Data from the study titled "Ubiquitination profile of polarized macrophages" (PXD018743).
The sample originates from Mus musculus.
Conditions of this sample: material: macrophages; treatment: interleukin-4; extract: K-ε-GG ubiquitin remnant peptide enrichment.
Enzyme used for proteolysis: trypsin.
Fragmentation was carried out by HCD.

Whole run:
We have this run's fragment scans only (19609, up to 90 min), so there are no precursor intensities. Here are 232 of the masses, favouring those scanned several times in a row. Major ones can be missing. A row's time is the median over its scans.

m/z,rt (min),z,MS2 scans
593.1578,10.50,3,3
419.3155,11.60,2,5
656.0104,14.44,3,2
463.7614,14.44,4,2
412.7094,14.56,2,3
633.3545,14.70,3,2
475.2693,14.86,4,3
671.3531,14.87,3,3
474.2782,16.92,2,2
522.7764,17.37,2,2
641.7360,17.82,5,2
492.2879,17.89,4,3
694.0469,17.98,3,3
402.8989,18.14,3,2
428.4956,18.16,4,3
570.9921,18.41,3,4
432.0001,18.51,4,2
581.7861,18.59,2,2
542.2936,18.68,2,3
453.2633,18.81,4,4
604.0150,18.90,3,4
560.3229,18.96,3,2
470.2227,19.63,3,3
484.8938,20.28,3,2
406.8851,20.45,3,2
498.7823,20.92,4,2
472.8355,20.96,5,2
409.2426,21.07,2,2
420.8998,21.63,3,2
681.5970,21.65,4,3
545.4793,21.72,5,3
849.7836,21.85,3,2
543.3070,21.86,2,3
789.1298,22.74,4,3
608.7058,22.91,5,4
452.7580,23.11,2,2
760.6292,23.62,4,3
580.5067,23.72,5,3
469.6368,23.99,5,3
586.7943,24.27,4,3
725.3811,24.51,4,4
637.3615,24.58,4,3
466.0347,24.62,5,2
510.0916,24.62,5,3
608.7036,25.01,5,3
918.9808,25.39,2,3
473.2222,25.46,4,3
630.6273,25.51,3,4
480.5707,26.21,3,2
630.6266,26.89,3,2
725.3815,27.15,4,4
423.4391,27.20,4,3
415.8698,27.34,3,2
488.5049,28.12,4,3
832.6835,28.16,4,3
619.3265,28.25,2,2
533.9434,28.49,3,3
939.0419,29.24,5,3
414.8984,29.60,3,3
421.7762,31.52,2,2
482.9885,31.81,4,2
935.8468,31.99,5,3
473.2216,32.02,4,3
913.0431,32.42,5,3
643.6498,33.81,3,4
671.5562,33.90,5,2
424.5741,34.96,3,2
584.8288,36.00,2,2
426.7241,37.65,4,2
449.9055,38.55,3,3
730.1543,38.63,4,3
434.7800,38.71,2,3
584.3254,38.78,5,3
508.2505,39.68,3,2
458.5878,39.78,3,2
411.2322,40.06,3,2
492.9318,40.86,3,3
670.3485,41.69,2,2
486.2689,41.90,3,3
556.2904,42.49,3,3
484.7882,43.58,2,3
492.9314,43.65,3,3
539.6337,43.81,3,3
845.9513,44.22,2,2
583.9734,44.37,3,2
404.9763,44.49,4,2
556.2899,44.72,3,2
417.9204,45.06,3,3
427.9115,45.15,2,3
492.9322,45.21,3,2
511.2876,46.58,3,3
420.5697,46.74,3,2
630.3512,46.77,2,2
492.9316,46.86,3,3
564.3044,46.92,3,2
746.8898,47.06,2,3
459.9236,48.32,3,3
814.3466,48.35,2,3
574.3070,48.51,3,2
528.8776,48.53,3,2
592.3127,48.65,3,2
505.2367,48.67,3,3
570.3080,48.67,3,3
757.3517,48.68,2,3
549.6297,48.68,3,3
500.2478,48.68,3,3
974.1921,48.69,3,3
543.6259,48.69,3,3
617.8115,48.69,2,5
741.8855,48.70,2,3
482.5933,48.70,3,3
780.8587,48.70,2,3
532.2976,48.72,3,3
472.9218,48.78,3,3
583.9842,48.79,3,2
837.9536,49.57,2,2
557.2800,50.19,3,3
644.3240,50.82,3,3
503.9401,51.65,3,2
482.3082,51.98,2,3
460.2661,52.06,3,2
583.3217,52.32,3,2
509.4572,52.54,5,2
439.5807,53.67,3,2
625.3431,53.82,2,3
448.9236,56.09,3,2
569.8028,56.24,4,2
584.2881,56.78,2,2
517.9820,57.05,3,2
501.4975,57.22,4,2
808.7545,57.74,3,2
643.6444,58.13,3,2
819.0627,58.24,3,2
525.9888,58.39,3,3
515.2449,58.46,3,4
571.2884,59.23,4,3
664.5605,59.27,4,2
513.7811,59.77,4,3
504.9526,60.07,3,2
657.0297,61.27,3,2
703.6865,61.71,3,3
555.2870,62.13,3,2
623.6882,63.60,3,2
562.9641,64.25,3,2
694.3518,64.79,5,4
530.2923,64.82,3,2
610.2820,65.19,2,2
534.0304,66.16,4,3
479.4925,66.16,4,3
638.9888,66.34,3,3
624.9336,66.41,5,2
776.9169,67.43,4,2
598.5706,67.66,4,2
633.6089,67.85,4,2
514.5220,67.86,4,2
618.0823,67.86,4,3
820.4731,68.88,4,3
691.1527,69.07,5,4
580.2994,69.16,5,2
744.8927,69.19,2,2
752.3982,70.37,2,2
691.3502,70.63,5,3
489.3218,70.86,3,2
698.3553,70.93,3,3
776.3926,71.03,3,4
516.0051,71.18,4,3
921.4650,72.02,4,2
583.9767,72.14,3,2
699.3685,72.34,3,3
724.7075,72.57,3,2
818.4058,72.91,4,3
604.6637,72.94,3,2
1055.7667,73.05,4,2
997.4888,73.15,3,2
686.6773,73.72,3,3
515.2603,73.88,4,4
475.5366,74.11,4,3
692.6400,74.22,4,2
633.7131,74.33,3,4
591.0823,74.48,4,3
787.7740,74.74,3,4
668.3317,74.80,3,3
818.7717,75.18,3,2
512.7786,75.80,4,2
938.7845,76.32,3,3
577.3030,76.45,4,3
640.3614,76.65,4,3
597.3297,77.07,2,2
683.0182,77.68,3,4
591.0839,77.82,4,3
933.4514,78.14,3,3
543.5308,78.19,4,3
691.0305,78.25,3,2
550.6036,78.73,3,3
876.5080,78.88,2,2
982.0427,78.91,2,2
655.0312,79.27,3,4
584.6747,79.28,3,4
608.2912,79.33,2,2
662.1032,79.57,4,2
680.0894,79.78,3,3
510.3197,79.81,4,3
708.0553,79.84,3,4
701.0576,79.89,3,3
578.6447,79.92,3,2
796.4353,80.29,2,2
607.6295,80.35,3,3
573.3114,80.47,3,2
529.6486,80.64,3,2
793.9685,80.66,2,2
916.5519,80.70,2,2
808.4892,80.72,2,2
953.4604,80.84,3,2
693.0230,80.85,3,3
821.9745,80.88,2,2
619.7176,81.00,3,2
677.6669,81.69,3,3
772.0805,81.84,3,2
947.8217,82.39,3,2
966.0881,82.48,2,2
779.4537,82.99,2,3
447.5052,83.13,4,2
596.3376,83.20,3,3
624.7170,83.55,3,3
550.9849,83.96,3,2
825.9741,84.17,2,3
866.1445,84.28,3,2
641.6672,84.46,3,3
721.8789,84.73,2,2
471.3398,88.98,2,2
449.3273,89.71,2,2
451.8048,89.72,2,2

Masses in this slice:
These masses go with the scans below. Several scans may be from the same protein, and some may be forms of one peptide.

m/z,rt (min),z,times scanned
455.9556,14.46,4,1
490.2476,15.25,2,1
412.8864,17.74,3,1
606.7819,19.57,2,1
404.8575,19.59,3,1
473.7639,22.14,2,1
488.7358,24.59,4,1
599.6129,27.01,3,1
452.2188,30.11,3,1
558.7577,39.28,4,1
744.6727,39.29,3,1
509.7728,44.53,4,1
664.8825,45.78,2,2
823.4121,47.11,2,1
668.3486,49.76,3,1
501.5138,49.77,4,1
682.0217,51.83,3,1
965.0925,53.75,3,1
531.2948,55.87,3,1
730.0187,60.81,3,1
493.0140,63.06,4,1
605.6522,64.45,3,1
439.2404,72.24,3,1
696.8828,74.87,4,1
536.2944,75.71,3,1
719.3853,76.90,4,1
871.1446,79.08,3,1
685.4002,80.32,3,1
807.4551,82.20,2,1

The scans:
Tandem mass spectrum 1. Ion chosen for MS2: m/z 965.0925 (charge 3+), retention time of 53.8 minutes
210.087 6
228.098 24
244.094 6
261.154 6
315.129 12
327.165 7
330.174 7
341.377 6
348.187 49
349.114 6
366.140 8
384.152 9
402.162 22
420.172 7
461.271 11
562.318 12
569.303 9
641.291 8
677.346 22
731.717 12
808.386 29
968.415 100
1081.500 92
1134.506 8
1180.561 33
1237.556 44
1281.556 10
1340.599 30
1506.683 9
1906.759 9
Top hit: GTSSSPAASK[+114.0429]GTEDYC[+57.0215]VIC[+57.0215]MDTISNK (prob. 0.90)
Source protein: E3 ubiquitin-protein ligase DTX3L (Dtx3l, Q3UIR3)
Labelled peaks:
mz,ion
228.098,b3-H2O
261.154,y2
315.129,b4-H2O
327.165,int. SPAA
330.174,y3-H2O
348.187,y3
402.162,b5-H2O
420.172,b5
461.271,y4
562.318,y5
569.303,int. PAASK[+114.0429]
641.291,b8-H2O
677.346,y6
808.386,y7
968.415,y8
1081.500,y9
1180.561,y10
1237.556,y21++
1340.599,y11

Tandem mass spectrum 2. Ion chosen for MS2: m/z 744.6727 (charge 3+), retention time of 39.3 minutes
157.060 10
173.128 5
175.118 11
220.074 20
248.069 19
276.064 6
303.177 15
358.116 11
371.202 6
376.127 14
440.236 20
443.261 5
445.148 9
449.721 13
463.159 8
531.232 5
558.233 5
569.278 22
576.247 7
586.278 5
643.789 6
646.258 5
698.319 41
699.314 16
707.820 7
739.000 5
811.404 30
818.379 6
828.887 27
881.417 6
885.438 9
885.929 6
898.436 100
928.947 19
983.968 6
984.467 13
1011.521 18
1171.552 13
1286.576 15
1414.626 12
Top hit: C[+57.0215]SQSLK[+114.0429]QDC[+57.0215]ISLEEHQR (prob. 0.99)
Source protein: E3 ubiquitin-protein ligase DTX3L (Dtx3l, Q3UIR3)
Labelled peaks:
mz,ion
175.118,y1
220.074,a2
248.069,b2
276.064,int. DC[+57.0215]
303.177,y2
358.116,b3-H2O
371.202,int. K[+114.0429]Q
376.127,b3
440.236,y3
443.261,int. SLK[+114.0429]
445.148,b4-H2O
449.721,y7++
463.159,b4
531.232,b8++
558.233,b5-H2O
569.278,y4
576.247,b5
586.278,y9++
643.789,y10++
646.258,int. K[+114.0429]QDC[+57.0215]
698.319,y5
699.314,y11-NH3++
707.820,y11++
739.000,precursor-NH3+++
811.404,y6
818.379,b6
828.887,y12++
881.417,y7-NH3
885.438,y13++
898.436,y7
928.947,y14++
983.968,y15-H2O++
984.467,y15-NH3++
1011.521,y8
1171.552,y9
1286.576,y10
1414.626,y11

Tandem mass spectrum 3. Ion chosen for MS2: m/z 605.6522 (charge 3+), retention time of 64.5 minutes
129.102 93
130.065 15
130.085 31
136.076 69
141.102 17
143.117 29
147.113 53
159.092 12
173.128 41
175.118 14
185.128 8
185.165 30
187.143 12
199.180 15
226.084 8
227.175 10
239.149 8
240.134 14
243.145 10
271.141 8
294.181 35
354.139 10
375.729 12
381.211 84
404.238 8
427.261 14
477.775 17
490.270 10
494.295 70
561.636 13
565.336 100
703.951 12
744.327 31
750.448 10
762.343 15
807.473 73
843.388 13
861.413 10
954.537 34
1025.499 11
Top hit: ENQKFDVFK[+114.0429]AISFK (prob. 0.99)
Source protein: Cystatin-B (Cstb, Q62426)
Labelled peaks:
mz,ion
129.102,y1-H2O
130.085,y1-NH3
147.113,y1
185.128,int. AI
226.084,b2-H2O
294.181,y2
354.139,b3-H2O
381.211,y3
404.238,y6++
477.775,y7++
494.295,y4
565.336,y5
744.327,b6-H2O
762.343,b6
807.473,y6
843.388,b7-H2O
861.413,b7
954.537,y7

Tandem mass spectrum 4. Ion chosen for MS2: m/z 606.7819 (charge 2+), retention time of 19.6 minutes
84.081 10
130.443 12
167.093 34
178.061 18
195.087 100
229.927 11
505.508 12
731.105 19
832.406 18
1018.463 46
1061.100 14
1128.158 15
Top hit: GHWAK[+114.0429]DC[+57.0215]PK (prob. 0.60); or GHWAKDC[+57.0215]PK[+114.0429] (prob. 0.30)
Source protein: Gag-Pol polyprotein (gag-pro-pol, G4V4Z1)
Labelled peaks (best match):
mz,ion
84.081,immonium K-NH3
167.093,a2
195.087,b2
832.406,y6
1018.463,y7

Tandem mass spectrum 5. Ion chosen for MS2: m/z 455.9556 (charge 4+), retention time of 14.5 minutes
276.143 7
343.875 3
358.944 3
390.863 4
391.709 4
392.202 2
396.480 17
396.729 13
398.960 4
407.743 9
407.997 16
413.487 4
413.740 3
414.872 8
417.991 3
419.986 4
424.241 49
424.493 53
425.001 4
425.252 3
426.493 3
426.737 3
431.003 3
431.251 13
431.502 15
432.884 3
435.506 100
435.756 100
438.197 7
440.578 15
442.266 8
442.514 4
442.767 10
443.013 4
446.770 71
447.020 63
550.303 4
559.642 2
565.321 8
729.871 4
Top hit: not identified

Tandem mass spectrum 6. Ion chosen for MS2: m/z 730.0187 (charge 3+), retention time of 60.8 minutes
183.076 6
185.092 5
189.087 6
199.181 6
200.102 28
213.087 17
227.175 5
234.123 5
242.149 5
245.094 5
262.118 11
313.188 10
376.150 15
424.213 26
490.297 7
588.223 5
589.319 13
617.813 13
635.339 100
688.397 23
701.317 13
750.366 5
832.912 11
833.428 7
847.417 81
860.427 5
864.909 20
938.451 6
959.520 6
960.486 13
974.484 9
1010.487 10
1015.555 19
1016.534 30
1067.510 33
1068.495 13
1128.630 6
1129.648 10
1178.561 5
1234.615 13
Top hit: TSK[+114.0429]FGGPANFGYPDPDYLK (prob. 0.90)
Source protein: E3 ubiquitin-protein ligase DTX3L (Dtx3l, Q3UIR3)
Labelled peaks:
mz,ion
185.092,int. PD-CO
189.087,b2
213.087,int. PD
234.123,int. NF-CO
262.118,int. NF
376.150,int. YPD
424.213,y7++
635.339,y5
701.317,int. PDPDYL
750.366,y6
847.417,y7
860.427,b8
1010.487,y8
1067.510,y9
1178.561,b11

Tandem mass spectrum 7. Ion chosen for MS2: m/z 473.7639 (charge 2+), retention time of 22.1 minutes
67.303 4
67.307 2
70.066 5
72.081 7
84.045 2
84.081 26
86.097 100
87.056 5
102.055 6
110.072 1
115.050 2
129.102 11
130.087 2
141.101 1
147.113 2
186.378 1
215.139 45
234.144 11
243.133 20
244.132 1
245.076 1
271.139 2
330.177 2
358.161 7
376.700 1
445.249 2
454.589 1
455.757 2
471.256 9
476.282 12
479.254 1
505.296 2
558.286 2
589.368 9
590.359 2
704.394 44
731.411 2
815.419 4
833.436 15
Top hit: LEDLK[+114.0429]SK (prob. 0.95)
Source protein: Gag-Pol polyprotein (gag-pro-pol, G4V4Z1) (or a close relative)
Labelled peaks:
mz,ion
84.045,immonium E-H2O
84.081,immonium K-NH3
86.097,immonium L/I
102.055,immonium E
129.102,y1-H2O
130.087,y1-NH3
147.113,y1
215.139,a2
234.144,y2
243.133,b2
245.076,int. ED
330.177,int. K[+114.0429]S
358.161,b3
471.256,int. DLK[+114.0429]
476.282,y3
558.286,int. DLK[+114.0429]S
589.368,y4
704.394,y5
815.419,y6-H2O
833.436,y6

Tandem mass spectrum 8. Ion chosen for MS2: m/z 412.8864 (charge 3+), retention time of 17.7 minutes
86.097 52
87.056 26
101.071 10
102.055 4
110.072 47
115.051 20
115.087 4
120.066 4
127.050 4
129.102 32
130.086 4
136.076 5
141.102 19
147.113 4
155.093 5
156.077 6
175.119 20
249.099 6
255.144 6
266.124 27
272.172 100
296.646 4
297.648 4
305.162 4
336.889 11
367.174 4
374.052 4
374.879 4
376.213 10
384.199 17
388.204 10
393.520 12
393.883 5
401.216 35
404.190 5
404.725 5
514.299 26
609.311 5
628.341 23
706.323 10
Top hit: HQTK[+114.0429]NLEPR (prob. 0.99)
Source protein: Gag-Pol polyprotein (gag-pro-pol, G4V4Z1)
Labelled peaks:
mz,ion
86.097,immonium L/I
87.056,immonium N
101.071,immonium Q
102.055,immonium E
110.072,immonium H
175.119,y1
249.099,b2-NH3
255.144,y2-NH3
266.124,b2
272.172,y2
296.646,b4-NH3++
305.162,b4++
367.174,b3
401.216,y3
514.299,y4
609.311,b4
628.341,y5
706.323,b5-NH3

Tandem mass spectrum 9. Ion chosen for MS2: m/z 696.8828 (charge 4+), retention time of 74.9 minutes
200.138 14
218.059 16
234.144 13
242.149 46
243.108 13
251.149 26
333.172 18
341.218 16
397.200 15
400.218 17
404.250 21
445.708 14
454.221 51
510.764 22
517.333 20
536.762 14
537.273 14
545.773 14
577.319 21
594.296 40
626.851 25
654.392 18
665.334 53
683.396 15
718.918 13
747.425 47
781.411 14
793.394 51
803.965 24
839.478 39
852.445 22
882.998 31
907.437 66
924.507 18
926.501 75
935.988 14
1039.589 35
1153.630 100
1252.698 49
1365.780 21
Top hit: LHGTAGGAQNLSALGALVNLSNAHLGSIK (prob. 0.99)
Source protein: Proline-, glutamic acid- and leucine-rich protein 1 (Pelp1, Q9DBD5)
Labelled peaks:
mz,ion
242.149,int. ALG
243.108,int. QN
251.149,b2
333.172,b8++
341.218,int. GALV
397.200,b9++
404.250,y4
445.708,b10-NH3++
454.221,b10++
510.764,b11++
517.333,y5
537.273,b6
577.319,y11++
594.296,b7
626.851,y12++
654.392,y6
665.334,b8
683.396,y13++
718.918,y14++
747.425,y15++
793.394,b9
803.965,y16++
839.478,y8
882.998,y18++
907.437,b10
926.501,y9
1039.589,y10
1153.630,y11
1252.698,y12
1365.780,y13

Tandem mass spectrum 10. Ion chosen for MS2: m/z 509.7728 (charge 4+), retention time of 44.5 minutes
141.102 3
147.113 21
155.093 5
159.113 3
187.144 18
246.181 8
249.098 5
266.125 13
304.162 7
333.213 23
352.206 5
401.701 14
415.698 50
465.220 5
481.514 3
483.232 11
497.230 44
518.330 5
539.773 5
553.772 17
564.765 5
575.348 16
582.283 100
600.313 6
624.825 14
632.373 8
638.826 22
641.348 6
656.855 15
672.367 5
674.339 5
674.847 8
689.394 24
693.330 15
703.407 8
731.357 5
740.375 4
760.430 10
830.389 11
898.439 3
Top hit: HQAQIDHYLGLANK[+114.0429]SVK (prob. 0.99)
Source protein: Isoform B of Reticulon-4 (Rtn4, Q99P72-5) (or a close relative)
Labelled peaks:
mz,ion
147.113,y1
246.181,y2
249.098,b2-NH3
266.125,b2
333.213,y3
415.698,b7++
465.220,b4
497.230,b8++
553.772,b9++
575.348,y4
582.283,b10++
638.826,b11++
672.367,y11++
674.339,b12++
689.394,y5
693.330,b6
731.357,b13++
760.430,y6
830.389,b7

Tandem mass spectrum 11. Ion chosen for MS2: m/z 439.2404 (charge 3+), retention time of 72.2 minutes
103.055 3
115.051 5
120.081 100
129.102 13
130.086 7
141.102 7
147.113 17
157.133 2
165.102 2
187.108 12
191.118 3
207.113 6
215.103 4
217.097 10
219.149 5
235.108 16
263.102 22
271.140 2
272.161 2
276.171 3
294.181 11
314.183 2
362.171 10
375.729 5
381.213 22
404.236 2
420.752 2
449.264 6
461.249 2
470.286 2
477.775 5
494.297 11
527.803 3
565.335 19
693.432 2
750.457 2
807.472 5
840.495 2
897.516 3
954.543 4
Relative to scan 3, this peptide measures about 499.24 Da lighter. The peaks in common include that scan's y2, y3, y4, y5, y6, y6++, y7 and y7++. Shifted by that mass: scan 3's b6 to 263.102 (b2 here), b7 to 362.171 (b3 here).
Top hit: FDVFK[+114.0429]AISFK (prob. 0.99)
Source protein: Cystatin-B (Cstb, Q62426)
Labelled peaks:
mz,ion
120.081,immonium F
129.102,y1-H2O
130.086,y1-NH3
147.113,y1
187.108,int. DV-CO
215.103,int. DV
235.108,a2
263.102,b2
272.161,int. AIS
276.171,y2-H2O
294.181,y2
314.183,int. K[+114.0429]A
362.171,b3
381.213,y3
404.236,y6++
461.249,int. FK[+114.0429]A
477.775,y7++
494.297,y4
565.335,y5
807.472,y6
954.543,y7

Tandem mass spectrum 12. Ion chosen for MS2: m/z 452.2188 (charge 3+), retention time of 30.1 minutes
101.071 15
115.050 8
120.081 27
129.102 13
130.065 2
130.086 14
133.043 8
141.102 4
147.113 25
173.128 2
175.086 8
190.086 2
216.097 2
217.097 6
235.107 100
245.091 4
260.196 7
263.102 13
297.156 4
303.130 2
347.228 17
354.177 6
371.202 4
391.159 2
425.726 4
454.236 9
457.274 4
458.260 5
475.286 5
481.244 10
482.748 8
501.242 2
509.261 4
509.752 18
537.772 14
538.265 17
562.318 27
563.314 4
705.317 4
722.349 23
Top hit: DFQK[+114.0429]C[+57.0215]SQSLK (prob. 0.99)
Source protein: E3 ubiquitin-protein ligase DTX3L (Dtx3l, Q3UIR3)
Labelled peaks:
mz,ion
101.071,immonium Q
120.081,immonium F
129.102,y1-H2O
130.086,y1-NH3
133.043,immonium C(cam)
147.113,y1
216.097,int. SQ
235.107,a2
245.091,b2-H2O
260.196,y2
263.102,b2
303.130,int. SQS
347.228,y3
371.202,int. QK[+114.0429]
391.159,b3
457.274,y4-H2O
458.260,y4-NH3
475.286,y4
482.748,y7++
537.772,y8-H2O++
538.265,y8-NH3++
562.318,y5
705.317,y6-NH3
722.349,y6

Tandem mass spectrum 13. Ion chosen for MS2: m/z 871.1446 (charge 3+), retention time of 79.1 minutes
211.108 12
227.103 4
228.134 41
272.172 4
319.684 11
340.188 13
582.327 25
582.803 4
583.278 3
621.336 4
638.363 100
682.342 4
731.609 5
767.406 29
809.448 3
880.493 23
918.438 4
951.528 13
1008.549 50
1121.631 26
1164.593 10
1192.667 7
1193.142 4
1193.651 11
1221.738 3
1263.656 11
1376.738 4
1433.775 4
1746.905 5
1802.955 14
Top hit: VQPELK[+114.0429]PLENEVLGALEPPTAPR (prob. 0.90)
Source protein: E3 ubiquitin-protein ligase LRSAM1 (Lrsam1, Q80ZI6)
Labelled peaks:
mz,ion
211.108,b2-NH3
227.103,int. PE
228.134,b2
272.172,y2
319.684,y6++
340.188,int. PEL
582.327,int. PELK[+114.0429]
621.336,y6-NH3
638.363,y6
682.342,int. PLENEV
767.406,y7
809.448,b6
880.493,y8
951.528,y9
1008.549,y10
1121.631,y11
1802.955,y17

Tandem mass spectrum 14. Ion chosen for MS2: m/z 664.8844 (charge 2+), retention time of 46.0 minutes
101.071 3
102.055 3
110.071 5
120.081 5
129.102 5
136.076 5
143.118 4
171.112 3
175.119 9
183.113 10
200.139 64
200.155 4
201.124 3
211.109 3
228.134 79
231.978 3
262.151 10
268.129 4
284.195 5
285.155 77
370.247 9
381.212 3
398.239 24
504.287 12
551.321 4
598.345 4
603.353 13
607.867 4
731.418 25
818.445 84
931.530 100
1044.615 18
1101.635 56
Top hit: NLGIISQVK[+114.0429]SR (prob. 0.99)
Source protein: Gag-Pol polyprotein (gag-pro-pol, G4V4Z1)
Labelled peaks:
mz,ion
101.071,immonium Q
143.118,int. LG-CO
171.112,int. LG
175.119,y1
183.113,int. IS-H2O
200.139,a2
201.124,int. IS
211.109,b2-NH3
228.134,b2
262.151,y2
268.129,b3-NH3
284.195,int. LGI
285.155,b3
370.247,a4
381.212,b4-NH3
398.239,b4
504.287,y3
551.321,y9++
603.353,y4
607.867,y10++
731.418,y5
818.445,y6
931.530,y7
1044.615,y8
1101.635,y9

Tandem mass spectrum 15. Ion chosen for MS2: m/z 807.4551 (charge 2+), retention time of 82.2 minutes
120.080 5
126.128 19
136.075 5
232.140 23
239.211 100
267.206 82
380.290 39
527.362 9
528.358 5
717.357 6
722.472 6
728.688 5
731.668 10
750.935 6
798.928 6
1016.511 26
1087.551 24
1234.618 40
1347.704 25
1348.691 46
Top hit: not identified

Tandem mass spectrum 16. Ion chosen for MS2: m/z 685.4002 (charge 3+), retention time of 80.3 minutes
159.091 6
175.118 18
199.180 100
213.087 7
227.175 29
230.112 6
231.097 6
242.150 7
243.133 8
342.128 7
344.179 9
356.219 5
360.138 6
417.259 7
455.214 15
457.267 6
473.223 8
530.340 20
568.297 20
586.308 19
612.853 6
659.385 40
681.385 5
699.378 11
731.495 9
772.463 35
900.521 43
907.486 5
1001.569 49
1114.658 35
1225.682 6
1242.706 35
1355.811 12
Top hit: LIETELLQLTQLELK[+114.0429]R (prob. 0.99)
Source protein: E3 ubiquitin-protein ligase LRSAM1 (Lrsam1, Q80ZI6)
Labelled peaks:
mz,ion
175.118,y1
199.180,a2
213.087,int. ET-H2O
227.175,b2
230.112,int. TQ
231.097,int. ET
242.150,int. LQ
243.133,int. IE
342.128,int. ETE-H2O
344.179,int. IET
356.219,b3
360.138,int. ETE
417.259,y2
457.267,b4
473.223,int. IETE
530.340,y3
568.297,b5-H2O
586.308,b5
612.853,y9-H2O++
659.385,y4
681.385,b6-H2O
699.378,b6
772.463,y5
900.521,y6
1001.569,y7
1114.658,y8
1225.682,y9-NH3
1242.706,y9
1355.811,y10

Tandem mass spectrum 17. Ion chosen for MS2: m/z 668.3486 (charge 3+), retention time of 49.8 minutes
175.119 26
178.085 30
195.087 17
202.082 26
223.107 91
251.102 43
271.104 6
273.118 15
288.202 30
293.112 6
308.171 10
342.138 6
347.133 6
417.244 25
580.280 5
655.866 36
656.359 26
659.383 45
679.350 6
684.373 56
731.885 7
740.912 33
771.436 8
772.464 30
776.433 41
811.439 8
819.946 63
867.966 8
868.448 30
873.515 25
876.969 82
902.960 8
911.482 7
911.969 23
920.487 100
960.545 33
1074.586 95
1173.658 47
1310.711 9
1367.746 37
Top hit: YSNSALGHVNSTIK[+114.0429]ELR (prob. 0.99)
Source protein: Isoform B of Reticulon-4 (Rtn4, Q99P72-5) (or a close relative)
Labelled peaks:
mz,ion
175.119,y1
195.087,int. GH
202.082,int. SN
223.107,a2
251.102,b2
273.118,int. NSA
288.202,y2
308.171,int. LGH
347.133,b3-H2O
417.244,y3
655.866,y10++
659.383,y4
684.373,y11++
740.912,y12++
772.464,y5
776.433,y13++
811.439,y14-NH3++
819.946,y14++
867.966,y15-H2O++
868.448,y15-NH3++
873.515,y6
876.969,y15++
911.482,y16-H2O++
911.969,y16-NH3++
920.487,y16++
960.545,y7
1074.586,y8
1173.658,y9
1310.711,y10
1367.746,y11

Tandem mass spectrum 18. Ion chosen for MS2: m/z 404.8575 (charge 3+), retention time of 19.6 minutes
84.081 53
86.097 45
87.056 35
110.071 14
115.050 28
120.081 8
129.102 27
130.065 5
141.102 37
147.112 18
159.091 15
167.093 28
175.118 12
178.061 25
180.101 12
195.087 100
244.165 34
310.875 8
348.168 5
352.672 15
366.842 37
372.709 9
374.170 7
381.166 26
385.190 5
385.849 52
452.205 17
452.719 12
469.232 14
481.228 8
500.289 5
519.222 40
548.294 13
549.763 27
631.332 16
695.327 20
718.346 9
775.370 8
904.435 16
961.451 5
Top hit: GHWAK[+114.0429]DC[+57.0215]PK (prob. 0.99)
Source protein: Gag-Pol polyprotein (gag-pro-pol, G4V4Z1)
Labelled peaks:
mz,ion
84.081,immonium K-NH3
110.071,immonium H
129.102,y1-H2O
147.112,y1
159.091,immonium W
167.093,a2
195.087,b2
244.165,y2
381.166,b3
385.849,y8+++
452.205,b4
519.222,y4

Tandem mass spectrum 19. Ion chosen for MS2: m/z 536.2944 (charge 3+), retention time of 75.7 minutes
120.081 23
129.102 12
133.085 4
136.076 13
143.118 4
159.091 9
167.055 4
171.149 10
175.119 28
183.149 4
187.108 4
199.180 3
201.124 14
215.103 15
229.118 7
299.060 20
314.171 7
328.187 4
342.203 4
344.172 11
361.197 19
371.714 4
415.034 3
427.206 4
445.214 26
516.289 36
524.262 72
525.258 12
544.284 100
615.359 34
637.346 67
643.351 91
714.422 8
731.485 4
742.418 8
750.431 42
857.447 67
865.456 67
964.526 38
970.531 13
Top hit: RGSGSVVVDLLYWR (prob. 0.99)
Source protein: Isoform B of Reticulon-4 (Rtn4, Q99P72-5)
Labelled peaks:
mz,ion
136.076,immonium Y
159.091,immonium W
175.119,y1
187.108,int. SV
201.124,int. DL-CO
215.103,int. VD
229.118,int. DL
314.171,int. VVD
328.187,int. VDL
342.203,int. DLL
344.172,y2-NH3
361.197,y2
371.714,b8++
427.206,b5-H2O
445.214,b5
516.289,a6
524.262,y3
544.284,b6
615.359,a7
637.346,y4
643.351,b7
714.422,a8
742.418,b8
750.431,y5
857.447,b9
865.456,y6
964.526,y7
970.531,b10

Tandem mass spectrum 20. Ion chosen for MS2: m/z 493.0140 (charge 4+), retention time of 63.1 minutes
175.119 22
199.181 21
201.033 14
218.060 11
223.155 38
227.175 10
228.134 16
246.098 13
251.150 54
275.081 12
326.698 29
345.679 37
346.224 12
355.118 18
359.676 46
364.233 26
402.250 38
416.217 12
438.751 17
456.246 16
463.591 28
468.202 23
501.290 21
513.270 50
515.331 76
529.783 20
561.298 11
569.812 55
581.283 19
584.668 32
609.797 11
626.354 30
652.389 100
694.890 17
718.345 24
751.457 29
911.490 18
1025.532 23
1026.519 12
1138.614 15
Top hit: GC[+57.0215]HLLHILNC[+57.0215]VHLNLR (prob. 0.99)
Source protein: CST complex subunit STN1 (Stn1, Q8K2X3)
Labelled peaks:
mz,ion
175.119,y1
199.181,int. LL-CO
218.060,b2
223.155,int. HL-CO
227.175,int. LL
228.134,int. LN
251.150,int. HL
275.081,int. NC[+57.0215]
326.698,y5++
355.118,b3
359.676,b6++
364.233,int. HLL
402.250,y3
416.217,b7++
438.751,y14++++
456.246,y7++
463.591,y11+++
468.202,b4
501.290,y12+++
513.270,y8++
515.331,y4
529.783,b9++
561.298,y9-NH3++
569.812,y9++
581.283,b5
584.668,y14+++
609.797,b10++
626.354,y10++
652.389,y5
694.890,y11++
718.345,b6
751.457,y6
911.490,y7
1025.532,y8
1138.614,y9

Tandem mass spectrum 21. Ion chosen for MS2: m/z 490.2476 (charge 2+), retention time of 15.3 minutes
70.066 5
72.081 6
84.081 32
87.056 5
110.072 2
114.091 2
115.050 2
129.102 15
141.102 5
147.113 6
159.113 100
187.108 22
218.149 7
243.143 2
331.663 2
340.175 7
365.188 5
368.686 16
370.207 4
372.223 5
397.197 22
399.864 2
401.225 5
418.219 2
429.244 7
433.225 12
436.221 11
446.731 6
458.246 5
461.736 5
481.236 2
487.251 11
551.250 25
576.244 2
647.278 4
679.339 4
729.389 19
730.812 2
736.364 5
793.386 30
Top hit: SVK[+114.0429]DAM[+15.9949]AK (prob. 0.99)
Source protein: Isoform B of Reticulon-4 (Rtn4, Q99P72-5) (or a close relative)
Labelled peaks:
mz,ion
72.081,immonium V
84.081,immonium K-NH3
129.102,y1-H2O
147.113,y1
159.113,a2
187.108,b2
218.149,y2
365.188,y3
372.223,y4-CH4SO
397.197,y6++
429.244,b3
436.221,y4
446.731,y7++
458.246,precursor-CH4SO++
481.236,precursor-H2O++
487.251,y5-CH4SO
551.250,y5
576.244,int. K[+114.0429]DAM[+15.9949]
729.389,y6-CH4SO
793.386,y6

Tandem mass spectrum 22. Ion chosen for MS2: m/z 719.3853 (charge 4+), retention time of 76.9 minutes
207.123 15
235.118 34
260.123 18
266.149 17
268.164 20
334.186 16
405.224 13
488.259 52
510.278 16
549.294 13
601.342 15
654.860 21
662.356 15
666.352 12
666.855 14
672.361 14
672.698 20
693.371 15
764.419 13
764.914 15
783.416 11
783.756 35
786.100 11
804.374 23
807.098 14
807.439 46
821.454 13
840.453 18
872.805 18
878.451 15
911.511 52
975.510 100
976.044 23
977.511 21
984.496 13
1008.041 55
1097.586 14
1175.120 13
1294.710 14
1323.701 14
Top hit: TASPVAPVHPPIQWAPHLPGLM[+15.9949]C[+57.0215]LLR (prob. 0.60)
Source protein: Proline-, glutamic acid- and leucine-rich protein 1 (Pelp1, Q9DBD5), if the peptide is right
Labelled peaks:
mz,ion
260.123,b3
268.164,int. PVA
334.186,int. PVH
405.224,int. APVH
488.259,y8++
601.342,int. PVAPVH
666.352,b19+++
672.361,y17+++
672.698,y17+++ iso1
693.371,int. PPIQWA
783.416,y20+++
807.098,y21+++
878.451,y7
911.511,y8-CH4SO
975.510,y8
1008.041,y17++

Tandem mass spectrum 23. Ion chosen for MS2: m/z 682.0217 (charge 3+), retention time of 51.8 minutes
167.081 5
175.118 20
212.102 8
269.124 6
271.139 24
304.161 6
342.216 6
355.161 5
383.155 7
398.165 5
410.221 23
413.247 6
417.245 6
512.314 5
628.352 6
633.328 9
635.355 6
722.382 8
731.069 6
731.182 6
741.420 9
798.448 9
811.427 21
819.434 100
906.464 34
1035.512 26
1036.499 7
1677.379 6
Top hit: VK[+114.0429]GITQGPNESPSAFLER (prob. 0.99)
Source protein: Gag-Pol polyprotein (gag-pro-pol, G4V4Z1)
Labelled peaks:
mz,ion
175.118,y1
212.102,int. PN
269.124,int. GPN
304.161,y2
342.216,b2
398.165,int. GPNE
410.221,y7++
413.247,int. K[+114.0429]GI
417.245,y3
512.314,b4
635.355,y5
722.382,y6
741.420,b6
798.448,b7
819.434,y7
906.464,y8
1035.512,y9

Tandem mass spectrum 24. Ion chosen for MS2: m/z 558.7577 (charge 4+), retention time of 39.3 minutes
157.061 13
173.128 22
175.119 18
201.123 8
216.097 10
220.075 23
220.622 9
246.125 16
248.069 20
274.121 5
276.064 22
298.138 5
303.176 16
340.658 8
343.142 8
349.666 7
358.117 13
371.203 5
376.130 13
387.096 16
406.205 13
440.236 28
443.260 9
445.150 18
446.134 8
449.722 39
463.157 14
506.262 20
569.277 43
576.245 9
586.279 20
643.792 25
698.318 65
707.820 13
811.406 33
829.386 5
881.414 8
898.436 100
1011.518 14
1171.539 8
The same neutral mass as scan 2, in a different charge state and at about the same time. The peaks in common include scan 2's y6, y7, y7++, y8, y9, y9++, y10++ and y11++.
Top hit: C[+57.0215]SQSLK[+114.0429]QDC[+57.0215]ISLEEHQR (prob. 0.99)
Source protein: E3 ubiquitin-protein ligase DTX3L (Dtx3l, Q3UIR3)
Labelled peaks:
mz,ion
173.128,int. SL-CO
175.119,y1
201.123,int. SL
216.097,int. SQ
220.075,a2
220.622,y3++
246.125,int. C[+57.0215]I-CO
248.069,b2
274.121,int. C[+57.0215]I
276.064,int. DC[+57.0215]
303.176,y2
340.658,y5-H2O++
349.666,y5++
358.117,b3-H2O
371.203,int. K[+114.0429]Q
376.130,b3
406.205,y6++
440.236,y3
443.260,int. SLK[+114.0429]
445.150,b4-H2O
446.134,b4-NH3
449.722,y7++
463.157,b4
506.262,y8++
569.277,y4
576.245,b5
586.279,y9++
643.792,y10++
698.318,y5
707.820,y11++
811.406,y6
881.414,y7-NH3
898.436,y7
1011.518,y8
1171.539,y9

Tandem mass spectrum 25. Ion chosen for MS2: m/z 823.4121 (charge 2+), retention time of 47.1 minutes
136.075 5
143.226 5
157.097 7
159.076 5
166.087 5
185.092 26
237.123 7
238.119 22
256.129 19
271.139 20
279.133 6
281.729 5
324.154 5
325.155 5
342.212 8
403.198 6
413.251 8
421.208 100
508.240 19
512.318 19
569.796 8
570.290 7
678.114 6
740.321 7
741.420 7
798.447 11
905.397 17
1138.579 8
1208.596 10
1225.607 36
Compared with scan 23, this peptide measures about 398.23 Da lighter. The peaks in common include scan 23's b2, b4, b6 and b7. Shifted by that mass: that scan's y5 to 237.123 (y2 here), y6 to 324.154 (y3 here), y7 to 421.208 (y4 here), y8 to 508.240 (y5 here).
Top hit: VK[+114.0429]GITQGPNESPSAF (prob. 0.99)
Source protein: Gag-Pol polyprotein (gag-pro-pol, G4V4Z1)
Labelled peaks:
mz,ion
157.097,int. SP-CO
159.076,int. SA
166.087,y1
185.092,int. SP
237.123,y2
238.119,int. PSA-H2O
256.129,int. PSA
324.154,y3
342.212,b2
403.198,y4-H2O
413.251,int. K[+114.0429]GI
421.208,y4
508.240,y5
512.318,b4
569.796,b10++
741.420,b6
798.447,b7
905.397,y9
1138.579,b10
1208.596,b11-NH3
1225.607,b11

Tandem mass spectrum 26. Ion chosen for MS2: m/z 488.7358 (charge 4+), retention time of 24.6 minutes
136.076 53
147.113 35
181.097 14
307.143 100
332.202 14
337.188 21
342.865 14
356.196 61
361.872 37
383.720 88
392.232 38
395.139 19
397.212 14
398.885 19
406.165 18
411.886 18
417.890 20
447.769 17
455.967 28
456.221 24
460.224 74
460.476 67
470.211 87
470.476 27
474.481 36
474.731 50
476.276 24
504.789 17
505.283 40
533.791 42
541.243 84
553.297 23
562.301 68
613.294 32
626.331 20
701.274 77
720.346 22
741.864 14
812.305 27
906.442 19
Top hit: RRPQLDK[+114.0429]DQC[+57.0215]AYC[+57.0215]K (prob. 0.99)
Source protein: Gag-Pol polyprotein (gag-pro-pol, G4V4Z1)
Labelled peaks:
mz,ion
136.076,immonium Y
147.113,y1
307.143,y2
383.720,b6++
395.139,int. C[+57.0215]AY
417.890,b9+++
470.211,y3
504.789,b7++
541.243,y4
553.297,b8-H2O++
562.301,b8++
626.331,b9++
701.274,y5
741.864,b11++
812.305,y6-NH3

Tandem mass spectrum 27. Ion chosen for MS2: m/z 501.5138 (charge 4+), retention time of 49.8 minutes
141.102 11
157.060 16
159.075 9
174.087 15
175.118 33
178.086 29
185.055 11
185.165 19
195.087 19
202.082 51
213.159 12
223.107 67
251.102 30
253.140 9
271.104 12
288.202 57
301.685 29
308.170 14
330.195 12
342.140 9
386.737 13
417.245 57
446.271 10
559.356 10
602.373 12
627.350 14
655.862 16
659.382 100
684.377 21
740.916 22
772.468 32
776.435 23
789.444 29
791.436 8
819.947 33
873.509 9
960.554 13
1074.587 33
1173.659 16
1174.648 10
The same neutral mass as scan 17, in a different charge state and at about the same time. Recurring here: that scan's y7, y8, y9, y10++, y11++, y12++, y13++ and y14++.
Top hit: YSNSALGHVNSTIK[+114.0429]ELR (prob. 0.99)
Source protein: Isoform B of Reticulon-4 (Rtn4, Q99P72-5) (or a close relative)
Labelled peaks:
mz,ion
159.075,int. SA
174.087,int. SN-CO
175.118,y1
195.087,int. GH
202.082,int. SN
223.107,a2
251.102,b2
288.202,y2
308.170,int. LGH
330.195,y4++
386.737,y5++
417.245,y3
655.862,y10++
659.382,y4
684.377,y11++
740.916,y12++
772.468,y5
776.435,y13++
819.947,y14++
873.509,y6
960.554,y7
1074.587,y8
1173.659,y9

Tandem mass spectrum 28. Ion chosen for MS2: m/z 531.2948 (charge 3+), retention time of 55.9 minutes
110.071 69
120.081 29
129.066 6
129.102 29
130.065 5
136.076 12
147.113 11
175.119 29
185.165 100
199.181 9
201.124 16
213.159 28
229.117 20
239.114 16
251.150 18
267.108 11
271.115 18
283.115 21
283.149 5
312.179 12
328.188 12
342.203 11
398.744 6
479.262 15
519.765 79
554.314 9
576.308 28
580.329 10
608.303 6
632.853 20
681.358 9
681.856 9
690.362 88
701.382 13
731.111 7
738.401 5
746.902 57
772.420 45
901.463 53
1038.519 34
Top hit: VLDLLHEAFK[+114.0429]HR (prob. 0.99)
Source protein: E3 ubiquitin-protein ligase DTX3L (Dtx3l, Q3UIR3)
Labelled peaks:
mz,ion
110.071,immonium H
120.081,immonium F
175.119,y1
185.165,a2
201.124,int. LD-CO
213.159,b2
229.117,int. LD
239.114,int. HE-CO
251.150,int. LH
267.108,int. HE
312.179,y2
328.188,b3
342.203,int. LDL
479.262,int. DLLH
519.765,y7++
554.314,y3
576.308,y8++
632.853,y9++
681.358,y10-H2O++
681.856,y10-NH3++
690.362,y10++
701.382,y4
746.902,y11++
772.420,y5
901.463,y6
1038.519,y7

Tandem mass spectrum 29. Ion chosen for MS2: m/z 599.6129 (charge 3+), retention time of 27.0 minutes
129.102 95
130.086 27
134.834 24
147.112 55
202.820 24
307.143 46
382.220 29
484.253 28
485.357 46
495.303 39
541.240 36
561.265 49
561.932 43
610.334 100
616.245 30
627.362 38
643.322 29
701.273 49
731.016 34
Top hit: RPQLDK[+114.0429]DQC[+57.0215]AYC[+57.0215]K selected as M+1 (prob. 0.99)
Source protein: Gag-Pol polyprotein (gag-pro-pol, G4V4Z1)
Labelled peaks:
mz,ion
129.102,y1-H2O
130.086,y1-NH3
147.112,y1
307.143,y2
382.220,b3
484.253,b7++
495.303,b4
541.240,y4
610.334,b5
701.273,y5

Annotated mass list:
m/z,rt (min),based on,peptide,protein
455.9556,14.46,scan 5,unlabelled,-
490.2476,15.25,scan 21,SVK[+114.0429]DAM[+15.9949]AK,Rtn4 (or a close relative)
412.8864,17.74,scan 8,HQTK[+114.0429]NLEPR,gag-pro-pol
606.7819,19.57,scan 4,GHWAK[+114.0429]DC[+57.0215]PK (site uncertain),gag-pro-pol
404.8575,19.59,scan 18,GHWAK[+114.0429]DC[+57.0215]PK,gag-pro-pol
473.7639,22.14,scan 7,LEDLK[+114.0429]SK,gag-pro-pol (or a close relative)
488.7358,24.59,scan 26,RRPQLDK[+114.0429]DQC[+57.0215]AYC[+57.0215]K,gag-pro-pol
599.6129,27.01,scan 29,RPQLDK[+114.0429]DQC[+57.0215]AYC[+57.0215]K selected as M+1,gag-pro-pol
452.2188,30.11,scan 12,DFQK[+114.0429]C[+57.0215]SQSLK,Dtx3l
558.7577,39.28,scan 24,C[+57.0215]SQSLK[+114.0429]QDC[+57.0215]ISLEEHQR,Dtx3l
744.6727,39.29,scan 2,C[+57.0215]SQSLK[+114.0429]QDC[+57.0215]ISLEEHQR,Dtx3l
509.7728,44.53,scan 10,HQAQIDHYLGLANK[+114.0429]SVK,Rtn4 (or a close relative)
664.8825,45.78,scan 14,NLGIISQVK[+114.0429]SR,gag-pro-pol
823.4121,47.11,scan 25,VK[+114.0429]GITQGPNESPSAF,gag-pro-pol
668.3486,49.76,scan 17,YSNSALGHVNSTIK[+114.0429]ELR,Rtn4 (or a close relative)
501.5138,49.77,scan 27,YSNSALGHVNSTIK[+114.0429]ELR,Rtn4 (or a close relative)
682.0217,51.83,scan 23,VK[+114.0429]GITQGPNESPSAFLER,gag-pro-pol
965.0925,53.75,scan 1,GTSSSPAASK[+114.0429]GTEDYC[+57.0215]VIC[+57.0215]MDTISNK,Dtx3l
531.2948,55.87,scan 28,VLDLLHEAFK[+114.0429]HR,Dtx3l
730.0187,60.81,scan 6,TSK[+114.0429]FGGPANFGYPDPDYLK,Dtx3l
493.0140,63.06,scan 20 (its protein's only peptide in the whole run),GC[+57.0215]HLLHILNC[+57.0215]VHLNLR,Stn1 (rests on one peptide)
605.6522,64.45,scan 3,ENQKFDVFK[+114.0429]AISFK,Cstb
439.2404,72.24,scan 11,FDVFK[+114.0429]AISFK,Cstb
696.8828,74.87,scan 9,LHGTAGGAQNLSALGALVNLSNAHLGSIK,Pelp1
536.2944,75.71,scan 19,RGSGSVVVDLLYWR,Rtn4
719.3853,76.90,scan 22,TASPVAPVHPPIQWAPHLPGLM[+15.9949]C[+57.0215]LLR (uncertain),"Pelp1, if the peptide is right"
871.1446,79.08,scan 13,VQPELK[+114.0429]PLENEVLGALEPPTAPR,Lrsam1
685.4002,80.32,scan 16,LIETELLQLTQLELK[+114.0429]R,Lrsam1
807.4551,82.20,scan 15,unlabelled,-

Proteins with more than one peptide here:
- Scans 1, 2, 6, 12, 24 and 28: 5 peptides of E3 ubiquitin-protein ligase DTX3L (Dtx3l, Q3UIR3). These scans cover residues 302-322, 554-579, 681-692 and 718-736 of its 748 residues.
- Scans 3 and 11: 2 peptides of Cystatin-B (Cstb, Q62426). These scans cover residues 31-44 of its 98 residues.
- Scans 4, 7, 8, 14, 18, 23, 25, 26 and 29: 8 peptides of Gag-Pol polyprotein (gag-pro-pol, G4V4Z1). These scans cover residues 57-67, 352-369, 410-416, 493-506, 509-517 and 1666-1674 of its 1737 residues. 1 of the peptides could also come from a close relative.
- Scans 10, 17, 19, 21 and 27: 4 peptides of Isoform B of Reticulon-4 (Rtn4, Q99P72-5). These scans cover residues 163-176, 255-271 and 322-343 of its 356 residues. 3 of the peptides could also come from a close relative.
- Scans 13 and 16: 2 peptides of E3 ubiquitin-protein ligase LRSAM1 (Lrsam1, Q80ZI6). These scans cover residues 477-492 and 635-657 of its 727 residues.